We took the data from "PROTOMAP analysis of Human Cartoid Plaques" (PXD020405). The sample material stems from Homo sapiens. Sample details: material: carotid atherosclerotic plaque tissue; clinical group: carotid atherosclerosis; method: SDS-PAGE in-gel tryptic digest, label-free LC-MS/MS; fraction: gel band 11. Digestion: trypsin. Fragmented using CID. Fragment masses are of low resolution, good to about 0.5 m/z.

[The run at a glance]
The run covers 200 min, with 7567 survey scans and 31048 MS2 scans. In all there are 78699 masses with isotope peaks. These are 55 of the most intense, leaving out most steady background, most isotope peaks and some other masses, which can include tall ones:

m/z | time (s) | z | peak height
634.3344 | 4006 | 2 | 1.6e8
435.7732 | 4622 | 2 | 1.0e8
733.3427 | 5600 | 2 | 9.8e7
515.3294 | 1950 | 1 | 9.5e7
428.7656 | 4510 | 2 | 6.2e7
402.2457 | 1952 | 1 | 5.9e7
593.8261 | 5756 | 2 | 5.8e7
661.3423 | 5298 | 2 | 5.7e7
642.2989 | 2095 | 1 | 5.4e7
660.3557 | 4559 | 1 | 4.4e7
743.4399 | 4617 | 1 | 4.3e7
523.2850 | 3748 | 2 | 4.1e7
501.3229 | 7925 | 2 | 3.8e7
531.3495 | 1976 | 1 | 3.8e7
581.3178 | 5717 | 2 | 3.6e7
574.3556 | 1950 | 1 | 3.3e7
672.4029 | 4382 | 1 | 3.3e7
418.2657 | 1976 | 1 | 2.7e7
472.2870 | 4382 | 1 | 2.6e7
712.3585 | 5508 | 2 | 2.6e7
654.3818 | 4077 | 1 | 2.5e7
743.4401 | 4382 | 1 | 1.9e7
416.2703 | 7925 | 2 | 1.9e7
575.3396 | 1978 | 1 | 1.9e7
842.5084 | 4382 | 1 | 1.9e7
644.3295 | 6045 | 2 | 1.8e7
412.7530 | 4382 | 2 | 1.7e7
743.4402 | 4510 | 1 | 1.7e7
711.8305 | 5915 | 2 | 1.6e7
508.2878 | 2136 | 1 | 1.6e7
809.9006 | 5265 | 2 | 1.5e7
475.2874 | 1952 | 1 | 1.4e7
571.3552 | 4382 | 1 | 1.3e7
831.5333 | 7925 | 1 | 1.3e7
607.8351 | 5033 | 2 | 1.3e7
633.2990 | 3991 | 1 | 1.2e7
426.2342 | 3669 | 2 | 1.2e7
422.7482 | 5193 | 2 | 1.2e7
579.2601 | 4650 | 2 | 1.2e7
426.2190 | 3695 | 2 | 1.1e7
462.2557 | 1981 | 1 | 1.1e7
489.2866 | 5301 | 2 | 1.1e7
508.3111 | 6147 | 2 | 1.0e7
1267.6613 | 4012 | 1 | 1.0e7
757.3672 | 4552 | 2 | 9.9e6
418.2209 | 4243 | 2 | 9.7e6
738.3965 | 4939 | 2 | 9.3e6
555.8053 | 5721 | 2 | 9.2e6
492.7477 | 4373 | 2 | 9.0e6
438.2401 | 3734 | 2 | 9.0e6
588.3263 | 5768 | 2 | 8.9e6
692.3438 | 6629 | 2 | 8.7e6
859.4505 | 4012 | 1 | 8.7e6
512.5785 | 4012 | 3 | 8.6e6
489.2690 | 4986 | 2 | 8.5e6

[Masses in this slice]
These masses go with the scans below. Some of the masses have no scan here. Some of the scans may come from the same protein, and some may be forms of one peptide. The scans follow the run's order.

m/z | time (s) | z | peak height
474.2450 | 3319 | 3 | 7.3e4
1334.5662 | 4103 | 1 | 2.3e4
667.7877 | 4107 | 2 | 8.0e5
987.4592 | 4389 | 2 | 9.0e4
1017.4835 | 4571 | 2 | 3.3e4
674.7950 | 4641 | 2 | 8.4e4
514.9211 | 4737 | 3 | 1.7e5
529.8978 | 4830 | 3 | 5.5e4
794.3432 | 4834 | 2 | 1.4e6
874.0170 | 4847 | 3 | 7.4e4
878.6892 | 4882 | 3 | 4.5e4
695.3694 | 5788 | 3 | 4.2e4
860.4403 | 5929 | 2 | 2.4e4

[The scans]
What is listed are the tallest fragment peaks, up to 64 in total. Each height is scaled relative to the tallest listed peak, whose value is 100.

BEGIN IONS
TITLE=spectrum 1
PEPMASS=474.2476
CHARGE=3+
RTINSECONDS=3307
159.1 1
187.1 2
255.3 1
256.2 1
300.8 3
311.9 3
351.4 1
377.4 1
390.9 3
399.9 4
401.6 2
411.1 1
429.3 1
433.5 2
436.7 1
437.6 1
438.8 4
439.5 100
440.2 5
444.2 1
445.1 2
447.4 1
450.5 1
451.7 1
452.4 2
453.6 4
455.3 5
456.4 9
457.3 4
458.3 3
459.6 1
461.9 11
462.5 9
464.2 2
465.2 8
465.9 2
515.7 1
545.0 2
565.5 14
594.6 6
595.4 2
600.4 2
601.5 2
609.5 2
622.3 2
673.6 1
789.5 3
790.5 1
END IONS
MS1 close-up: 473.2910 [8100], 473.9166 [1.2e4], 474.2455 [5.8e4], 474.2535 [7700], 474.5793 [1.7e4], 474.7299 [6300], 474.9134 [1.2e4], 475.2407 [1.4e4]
Annotation: nothing assigned
Plausible peptides: unknown

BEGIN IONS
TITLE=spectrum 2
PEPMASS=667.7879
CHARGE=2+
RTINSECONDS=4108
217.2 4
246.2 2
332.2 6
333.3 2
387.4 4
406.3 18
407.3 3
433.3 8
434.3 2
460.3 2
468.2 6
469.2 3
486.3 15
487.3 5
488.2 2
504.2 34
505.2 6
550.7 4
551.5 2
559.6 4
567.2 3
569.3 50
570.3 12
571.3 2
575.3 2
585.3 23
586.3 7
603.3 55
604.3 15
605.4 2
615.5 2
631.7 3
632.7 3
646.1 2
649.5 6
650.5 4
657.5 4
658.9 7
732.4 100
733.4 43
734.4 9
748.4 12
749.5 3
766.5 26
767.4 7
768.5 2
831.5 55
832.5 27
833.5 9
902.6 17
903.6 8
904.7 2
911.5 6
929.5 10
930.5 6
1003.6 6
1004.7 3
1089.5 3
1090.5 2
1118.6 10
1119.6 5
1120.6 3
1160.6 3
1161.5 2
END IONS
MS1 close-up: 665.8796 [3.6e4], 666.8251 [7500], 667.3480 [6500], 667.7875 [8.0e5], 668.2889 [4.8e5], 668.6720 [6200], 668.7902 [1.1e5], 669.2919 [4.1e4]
Annotation:
  246.2 y2 +AR
  406.3 y3 +C[+57.0215]
  569.3 y4 +Y
  732.4 y5 +Y
  831.5 y6 +V
  902.6 y7 +A
  1003.6 y8 +T
  1118.6 y9 +D
  217.2 b2 +SE
  332.2 b3 +D
  433.3 b4 +T
  504.2 b5 +A
  603.3 b6 +V
  766.5 b7 +Y
  929.5 b8 +Y
  1089.5 b9 +C[+57.0215]
  1160.6 b10 +A
  486.3 b5-H2O
  585.3 b6-H2O
  748.4 b7-H2O
  911.5 b8-H2O
  575.3 a6
  658.9 precursor-H2O++
  407.3 y3 13C
  434.3 b4 13C
  487.3 b5-H2O 13C
  505.2 b5 13C
  570.3 y4 13C
  586.3 b6-H2O 13C
  604.3 b6 13C
  733.4 y5 13C
  749.5 b7-H2O 13C
  767.4 b7 13C
  832.5 y6 13C
  903.6 y7 13C
  930.5 b8 13C
  1004.7 y8 13C
  1090.5 b9 13C
  1119.6 y9 13C
  1161.5 b10 13C
Plausible peptides:
1. SEDTAVYYC[+57.0215]AR [secure, 99%]
Source protein: Immunoglobulin heavy variable 1-69D (IGHV1-69D, A0A0B4J2H0) (or a close relative)

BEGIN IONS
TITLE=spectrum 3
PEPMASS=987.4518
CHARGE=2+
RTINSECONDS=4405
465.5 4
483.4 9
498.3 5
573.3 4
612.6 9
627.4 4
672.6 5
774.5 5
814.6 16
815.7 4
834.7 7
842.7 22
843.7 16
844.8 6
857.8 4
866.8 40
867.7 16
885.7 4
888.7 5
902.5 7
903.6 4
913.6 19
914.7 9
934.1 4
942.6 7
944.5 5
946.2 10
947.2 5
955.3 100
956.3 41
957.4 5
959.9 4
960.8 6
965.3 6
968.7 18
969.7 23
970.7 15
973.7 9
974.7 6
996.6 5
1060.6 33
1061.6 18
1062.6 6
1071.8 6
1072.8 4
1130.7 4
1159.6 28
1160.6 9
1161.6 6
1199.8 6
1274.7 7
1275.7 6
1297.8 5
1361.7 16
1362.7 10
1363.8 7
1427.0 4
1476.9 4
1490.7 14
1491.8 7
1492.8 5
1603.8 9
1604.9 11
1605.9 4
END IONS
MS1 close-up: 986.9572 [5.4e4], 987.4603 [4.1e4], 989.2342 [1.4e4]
Annotation:
  498.3 y3 +YC[+57.0215]R
  627.4 y4 +E
  774.5 y5 +M[+15.9949]
  902.5 y6 +Q
  973.7 y7 +A
  1060.6 y8 +S
  1159.6 y9 +V
  1274.7 y10 +D
  1361.7 y11 +S
  1490.7 y12 +E
  1603.8 y13 +L
  866.8 y14++ +K
  483.4 b4
  612.6 b5 +E
  814.6 b7 +SD
  913.6 b8 +V
  1071.8 b10 +SA
  1199.8 b11 +Q
  465.5 b4-H2O
  885.7 a8
  815.7 b7 13C
  903.6 y6 13C
  914.7 b8 13C
  974.7 y7 13C
  1061.6 y8 13C
  1072.8 b10 13C
  1160.6 y9 13C
  1275.7 y10 13C
  1362.7 y11 13C
  1491.8 y12 13C
  1604.9 y13 13C
Plausible peptides:
1. IQKLESDVSAQM[+15.9949]EYC[+57.0215]R at M+1 [favoured, 65%]
2. IQKLESDVSAQ[+0.9840]M[+15.9949]EYC[+57.0215]R [outside chance, 20%]
Source protein: Fibrinogen beta chain (FGB, P02675)

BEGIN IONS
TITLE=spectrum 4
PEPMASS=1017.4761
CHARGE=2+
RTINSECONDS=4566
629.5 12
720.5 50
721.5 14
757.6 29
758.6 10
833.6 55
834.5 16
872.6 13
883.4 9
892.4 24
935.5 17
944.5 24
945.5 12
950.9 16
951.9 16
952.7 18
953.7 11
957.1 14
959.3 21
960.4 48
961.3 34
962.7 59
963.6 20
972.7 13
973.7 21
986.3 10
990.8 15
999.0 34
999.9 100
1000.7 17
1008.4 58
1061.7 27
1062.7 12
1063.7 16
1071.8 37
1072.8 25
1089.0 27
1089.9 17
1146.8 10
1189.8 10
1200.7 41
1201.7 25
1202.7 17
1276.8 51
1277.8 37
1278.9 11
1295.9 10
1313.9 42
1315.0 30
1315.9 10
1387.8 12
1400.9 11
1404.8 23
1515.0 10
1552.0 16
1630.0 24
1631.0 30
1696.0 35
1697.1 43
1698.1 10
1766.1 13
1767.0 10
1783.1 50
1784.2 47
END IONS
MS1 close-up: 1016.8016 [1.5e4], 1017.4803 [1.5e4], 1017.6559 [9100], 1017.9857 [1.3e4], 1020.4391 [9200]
Annotation:
  720.5 y6
  833.6 y7 +L
  962.7 y8 +E
  1061.7 y9 +V
  1189.8 y10 +Q
  1276.8 y11 +S
  1404.8 y12 +Q
  1552.0 y13 +F
  1696.0 y15 +GS
  1783.1 y16 +S
  892.4 y16++
  629.5 b6
  757.6 b7 +Q
  972.7 b9 +SQ
  1071.8 b10 +V
  1200.7 b11 +E
  1313.9 b12 +L
  1400.9 b13 +S
  1515.0 b14 +N
  1630.0 b15 +D
  1387.8 y12-NH3
  1295.9 b12-H2O
  1008.4 precursor-H2O++
  721.5 y6 13C
  758.6 b7 13C
  834.5 y7 13C
  963.6 y8 13C
  1062.7 y9 13C
  1072.8 b10 13C
  1201.7 b11 13C
  1277.8 y11 13C
  1315.0 b12 13C
  1631.0 b15 13C
  1697.1 y15 13C
  1784.2 y16 13C
Plausible peptides:
1. IHSGSFQSQVELSNDQEK at M+1 [favoured, 80%]
Source protein: Apolipoprotein B-100 (APOB, P04114), if the peptide is right

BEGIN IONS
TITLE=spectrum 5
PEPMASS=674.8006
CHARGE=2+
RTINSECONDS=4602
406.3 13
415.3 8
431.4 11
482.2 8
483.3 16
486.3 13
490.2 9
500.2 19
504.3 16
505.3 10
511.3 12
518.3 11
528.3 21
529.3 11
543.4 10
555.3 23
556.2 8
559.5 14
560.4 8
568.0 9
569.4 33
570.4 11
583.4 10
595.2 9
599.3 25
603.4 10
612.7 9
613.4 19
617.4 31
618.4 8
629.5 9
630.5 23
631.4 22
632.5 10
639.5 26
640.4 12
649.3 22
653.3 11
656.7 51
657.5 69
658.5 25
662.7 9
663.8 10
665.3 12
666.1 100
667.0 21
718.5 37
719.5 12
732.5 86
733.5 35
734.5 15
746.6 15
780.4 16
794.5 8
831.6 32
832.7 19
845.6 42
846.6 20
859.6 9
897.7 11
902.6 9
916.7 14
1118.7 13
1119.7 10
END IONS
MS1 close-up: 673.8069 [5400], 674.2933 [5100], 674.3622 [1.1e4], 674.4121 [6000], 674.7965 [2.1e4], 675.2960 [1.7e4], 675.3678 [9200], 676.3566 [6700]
Annotation:
  406.3 y3 +C[+57.0215]AR
  569.4 y4 +Y
  732.5 y5 +Y
  831.6 y6 +V
  902.6 y7 +A
  1118.7 y9 +DT
  518.3 b5
  617.4 b6 +V
  780.4 b7 +Y
  666.1 precursor-H2O++
  570.4 y4 13C
  618.4 b6 13C
  733.5 y5 13C
  832.7 y6 13C
  1119.7 y9 13C
Plausible peptides:
1. TEDTAVYYC[+57.0215]AR [favoured, 70%]
Source protein: Immunoglobulin heavy variable 3-72 (IGHV3-72, A0A0B4J1Y9), if the peptide is right

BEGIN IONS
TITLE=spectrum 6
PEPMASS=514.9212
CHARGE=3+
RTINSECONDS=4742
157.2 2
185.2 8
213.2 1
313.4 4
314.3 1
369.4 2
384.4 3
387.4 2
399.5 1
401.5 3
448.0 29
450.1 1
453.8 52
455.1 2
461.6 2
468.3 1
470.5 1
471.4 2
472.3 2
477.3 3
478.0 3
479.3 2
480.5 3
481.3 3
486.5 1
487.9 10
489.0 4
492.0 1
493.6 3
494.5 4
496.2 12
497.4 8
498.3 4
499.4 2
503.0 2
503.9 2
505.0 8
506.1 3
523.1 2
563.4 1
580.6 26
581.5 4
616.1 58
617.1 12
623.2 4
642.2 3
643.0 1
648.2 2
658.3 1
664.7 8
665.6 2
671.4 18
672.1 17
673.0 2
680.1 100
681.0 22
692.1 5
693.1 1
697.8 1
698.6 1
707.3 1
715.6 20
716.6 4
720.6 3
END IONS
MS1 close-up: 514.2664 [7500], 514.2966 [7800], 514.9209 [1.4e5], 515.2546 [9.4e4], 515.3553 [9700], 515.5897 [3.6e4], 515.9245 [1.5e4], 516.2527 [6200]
Annotation: nothing assigned
Plausible peptides:
1. EAPEAQM[+15.9949]QGSLLPR [uncertain, 40%]
Source protein: Isoform 3 of E3 ubiquitin-protein ligase RNF135 (RNF135, Q8IUD6-3), if the peptide is right

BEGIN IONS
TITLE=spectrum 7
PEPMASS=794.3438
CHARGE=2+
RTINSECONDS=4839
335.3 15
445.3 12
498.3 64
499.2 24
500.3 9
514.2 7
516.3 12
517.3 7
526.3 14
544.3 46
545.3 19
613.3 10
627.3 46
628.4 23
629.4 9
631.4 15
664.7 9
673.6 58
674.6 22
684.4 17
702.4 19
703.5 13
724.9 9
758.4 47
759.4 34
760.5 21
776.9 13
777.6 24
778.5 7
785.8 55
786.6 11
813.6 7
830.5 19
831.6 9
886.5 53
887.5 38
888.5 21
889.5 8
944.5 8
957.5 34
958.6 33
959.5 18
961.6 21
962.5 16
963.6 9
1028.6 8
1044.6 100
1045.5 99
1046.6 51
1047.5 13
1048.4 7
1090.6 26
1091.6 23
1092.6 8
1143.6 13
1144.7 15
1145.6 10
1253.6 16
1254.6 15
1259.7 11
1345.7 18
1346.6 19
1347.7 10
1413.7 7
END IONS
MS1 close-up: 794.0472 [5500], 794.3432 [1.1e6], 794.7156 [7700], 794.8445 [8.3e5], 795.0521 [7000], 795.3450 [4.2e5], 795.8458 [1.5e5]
Annotation:
  335.3 y2 +C[+57.0215]R
  498.3 y3 +Y
  627.3 y4 +E
  758.4 y5 +M
  886.5 y6 +Q
  957.5 y7 +A
  1044.6 y8 +S
  1143.6 y9 +V
  1345.7 y11 +SD
  673.6 y11++
  445.3 b4
  544.3 b5 +V
  631.4 b6 +S
  702.4 b7 +A
  830.5 b8 +Q
  961.6 b9 +M
  1090.6 b10 +E
  1253.6 b11 +Y
  1413.7 b12 +C[+57.0215]
  526.3 b5-H2O
  613.3 b6-H2O
  684.4 b7-H2O
  813.6 b8-NH3
  944.5 b9-NH3
  516.3 a5
  785.8 precursor-H2O++
  499.2 y3 13C
  545.3 b5 13C
  628.4 y4 13C
  831.6 b8 13C
  887.5 y6 13C
  962.5 b9 13C
  1091.6 b10 13C
  1254.6 b11 13C
  1346.6 y11 13C
Plausible peptides:
1. LESDVSAQMEYC[+57.0215]R [secure, 99%]
Source protein: Fibrinogen beta chain (FGB, P02675)

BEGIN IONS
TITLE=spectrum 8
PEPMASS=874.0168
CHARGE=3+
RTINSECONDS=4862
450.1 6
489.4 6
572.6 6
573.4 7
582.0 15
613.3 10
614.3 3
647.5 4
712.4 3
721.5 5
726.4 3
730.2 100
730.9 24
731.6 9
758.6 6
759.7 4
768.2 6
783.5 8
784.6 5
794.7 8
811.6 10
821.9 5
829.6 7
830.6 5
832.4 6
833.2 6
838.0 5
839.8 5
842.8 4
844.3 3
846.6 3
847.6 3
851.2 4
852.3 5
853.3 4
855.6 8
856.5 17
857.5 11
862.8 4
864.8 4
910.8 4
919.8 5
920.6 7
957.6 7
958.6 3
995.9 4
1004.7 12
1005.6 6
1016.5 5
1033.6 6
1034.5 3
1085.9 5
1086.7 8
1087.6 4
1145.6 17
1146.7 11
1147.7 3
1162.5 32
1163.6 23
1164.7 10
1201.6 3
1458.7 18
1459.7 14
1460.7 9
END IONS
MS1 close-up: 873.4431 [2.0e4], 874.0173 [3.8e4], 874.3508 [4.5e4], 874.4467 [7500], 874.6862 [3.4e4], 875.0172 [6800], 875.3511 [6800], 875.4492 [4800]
Annotation:
  613.3 y4
  726.4 y5 +L
  783.5 y6 +G
  957.6 y8 +SS
  1086.7 y9 +E
  1201.6 y10 +D
  1458.7 y12 +PC[+57.0215]
  730.2 y12++
  794.7 y13++ +E
  851.2 y14++ +L
  920.6 b8
  1033.6 b9 +L
  1162.5 b10 +E
  582.0 b10++
  768.2 b13++ +PC[+57.0215]D
  832.4 b14++ +E
  1004.7 b18++
  1016.5 b9-NH3
  1145.6 b10-NH3
  614.3 y4 13C
  784.6 y6 13C
  958.6 y8 13C
  1034.5 b9 13C
  1087.6 y9 13C
  1146.7 b10-NH3 13C
  1163.6 b10 13C
  1459.7 y12 13C
Plausible peptides:
1. QRGESC[+57.0215]SDLEPC[+57.0215]DESSGLYC[+57.0215]DR [probable, 90%]
Source protein: CCN family member 3 (CCN3, P48745)

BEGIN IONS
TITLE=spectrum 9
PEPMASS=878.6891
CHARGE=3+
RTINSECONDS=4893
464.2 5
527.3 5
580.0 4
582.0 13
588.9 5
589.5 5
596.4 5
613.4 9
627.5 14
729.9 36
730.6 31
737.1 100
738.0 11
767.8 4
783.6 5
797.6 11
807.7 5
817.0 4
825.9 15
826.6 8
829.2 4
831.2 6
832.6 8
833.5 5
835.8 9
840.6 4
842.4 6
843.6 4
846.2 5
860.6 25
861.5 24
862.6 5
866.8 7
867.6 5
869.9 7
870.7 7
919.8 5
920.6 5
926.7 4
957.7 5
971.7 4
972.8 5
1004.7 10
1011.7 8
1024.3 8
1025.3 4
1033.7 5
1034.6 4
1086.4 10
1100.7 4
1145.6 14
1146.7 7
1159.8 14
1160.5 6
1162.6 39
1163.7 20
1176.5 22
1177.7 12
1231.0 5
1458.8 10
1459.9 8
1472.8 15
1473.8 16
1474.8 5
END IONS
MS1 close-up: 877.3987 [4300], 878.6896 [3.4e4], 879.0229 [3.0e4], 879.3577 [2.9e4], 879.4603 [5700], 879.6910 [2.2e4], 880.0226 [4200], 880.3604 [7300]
Annotation: nothing assigned
Plausible peptides: unknown

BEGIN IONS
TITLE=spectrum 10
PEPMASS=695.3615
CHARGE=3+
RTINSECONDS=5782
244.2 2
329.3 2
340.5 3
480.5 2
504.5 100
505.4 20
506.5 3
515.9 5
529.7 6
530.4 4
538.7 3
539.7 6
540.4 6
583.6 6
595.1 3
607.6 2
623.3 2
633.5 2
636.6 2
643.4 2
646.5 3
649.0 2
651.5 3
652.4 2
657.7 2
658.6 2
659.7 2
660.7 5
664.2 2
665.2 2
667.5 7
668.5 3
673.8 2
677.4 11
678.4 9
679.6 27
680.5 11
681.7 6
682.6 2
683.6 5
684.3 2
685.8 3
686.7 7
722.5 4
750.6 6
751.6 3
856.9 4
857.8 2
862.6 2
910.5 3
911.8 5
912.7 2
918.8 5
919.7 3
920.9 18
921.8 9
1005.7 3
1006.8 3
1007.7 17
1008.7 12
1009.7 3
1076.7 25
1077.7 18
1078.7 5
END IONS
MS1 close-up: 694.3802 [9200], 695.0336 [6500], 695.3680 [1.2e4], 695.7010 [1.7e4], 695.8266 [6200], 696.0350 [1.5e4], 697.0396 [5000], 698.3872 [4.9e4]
Annotation:
  244.2 y2 +PK
  679.6 y6
  750.6 y7 +A
  910.5 y8 +C[+57.0215]
  1007.7 y9 +P
  504.5 y9++
  583.6 y11++ +SA
  607.6 b5
  722.5 b6 +D
  1005.7 b9 +PVS
  1076.7 b10 +A
  667.5 b12++ +PC[+57.0215]
  920.9 b17++
  680.5 y6 13C
  1008.7 y9 13C
  1077.7 b10 13C
Plausible peptides:
1. KTYITDPVSAPC[+57.0215]APPLQPK at M+1 [outside chance, 30%]
2. KTYITDPVSAPC[+57.0215]APPLQ[+0.9840]PK [outside chance, 25%]
The 1 Da shift has two readings: isotope or deamidation.
Source protein: Lipoma-preferred partner (LPP, Q93052), if the peptide is right

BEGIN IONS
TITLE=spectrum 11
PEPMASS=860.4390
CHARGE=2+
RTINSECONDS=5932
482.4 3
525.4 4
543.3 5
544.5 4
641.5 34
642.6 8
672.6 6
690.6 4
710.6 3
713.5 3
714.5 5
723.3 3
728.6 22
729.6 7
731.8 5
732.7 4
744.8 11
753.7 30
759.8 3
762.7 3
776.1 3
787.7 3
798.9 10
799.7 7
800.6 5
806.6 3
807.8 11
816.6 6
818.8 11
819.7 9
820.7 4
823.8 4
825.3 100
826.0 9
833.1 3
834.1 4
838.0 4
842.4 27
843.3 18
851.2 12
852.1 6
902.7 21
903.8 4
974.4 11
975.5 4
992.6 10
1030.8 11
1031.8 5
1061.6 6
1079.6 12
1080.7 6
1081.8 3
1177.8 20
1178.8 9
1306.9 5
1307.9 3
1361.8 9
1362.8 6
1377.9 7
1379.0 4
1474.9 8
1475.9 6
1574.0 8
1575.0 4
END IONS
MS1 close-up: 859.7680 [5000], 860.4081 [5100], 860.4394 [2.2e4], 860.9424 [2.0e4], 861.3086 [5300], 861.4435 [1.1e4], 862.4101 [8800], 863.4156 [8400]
Annotation:
  641.5 y6
  728.6 y7 +S
  902.7 y8 +C[+71.0371]
  1030.8 y9 +Q
  1177.8 y10 +F
  1306.9 y11 +E
  1377.9 y12 +A
  753.7 y13++ +Q
  543.3 b5
  690.6 b6 +F
  992.6 b8 +QC[+71.0371]
  1079.6 b9 +S
  1361.8 b12 +PGQ
  1474.9 b13 +I
  1574.0 b14 +V
  710.6 y7-H2O
  525.4 b5-H2O
  672.6 b6-H2O
  1061.6 b9-H2O
  642.6 y6 13C
  729.6 y7 13C
  903.8 y8 13C
  1031.8 y9 13C
  1080.7 b9 13C
  1178.8 y10 13C
  1307.9 y11 13C
  1362.8 b12 13C
  1379.0 y12 13C
  1475.9 b13 13C
  1575.0 b14 13C
Plausible peptides:
1. TIQAEFQC[+71.0371]SPGQIVK [probable, 90%]
Source protein: CCN family member 3 (CCN3, P48745)

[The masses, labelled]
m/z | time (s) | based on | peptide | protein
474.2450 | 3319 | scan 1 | unknown | -
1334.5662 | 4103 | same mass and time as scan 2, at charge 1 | SEDTAVYYC[+57.0215]AR | IGHV1-69D (or a close relative)
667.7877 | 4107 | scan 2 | SEDTAVYYC[+57.0215]AR | IGHV1-69D (or a close relative)
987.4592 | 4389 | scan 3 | IQKLESDVSAQM[+15.9949]EYC[+57.0215]R at M+1 (modification uncertain) | FGB
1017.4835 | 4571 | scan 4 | IHSGSFQSQVELSNDQEK at M+1 (uncertain) | APOB, if the peptide is right
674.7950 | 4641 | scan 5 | TEDTAVYYC[+57.0215]AR (uncertain) | IGHV3-72, if the peptide is right
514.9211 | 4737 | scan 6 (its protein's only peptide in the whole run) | EAPEAQM[+15.9949]QGSLLPR (only a guess) | RNF135, if the peptide is right (rests on one peptide)
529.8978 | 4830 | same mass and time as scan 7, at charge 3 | LESDVSAQMEYC[+57.0215]R | FGB
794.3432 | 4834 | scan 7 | LESDVSAQMEYC[+57.0215]R | FGB
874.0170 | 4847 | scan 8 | QRGESC[+57.0215]SDLEPC[+57.0215]DESSGLYC[+57.0215]DR | CCN3
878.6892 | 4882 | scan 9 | unknown | -
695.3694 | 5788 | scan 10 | KTYITDPVSAPC[+57.0215]APPLQPK at M+1 (only a guess) | LPP, if the peptide is right
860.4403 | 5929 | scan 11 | TIQAEFQC[+71.0371]SPGQIVK | CCN3

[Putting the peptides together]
- Scans 3 and 7: 2 peptides of Fibrinogen beta chain (FGB, P02675). These scans cover residues 209-224 of its 491 residues.
- Scans 8 and 11: 2 peptides of CCN family member 3 (CCN3, P48745). These scans cover residues 70-91 and 308-322 of its 357 residues.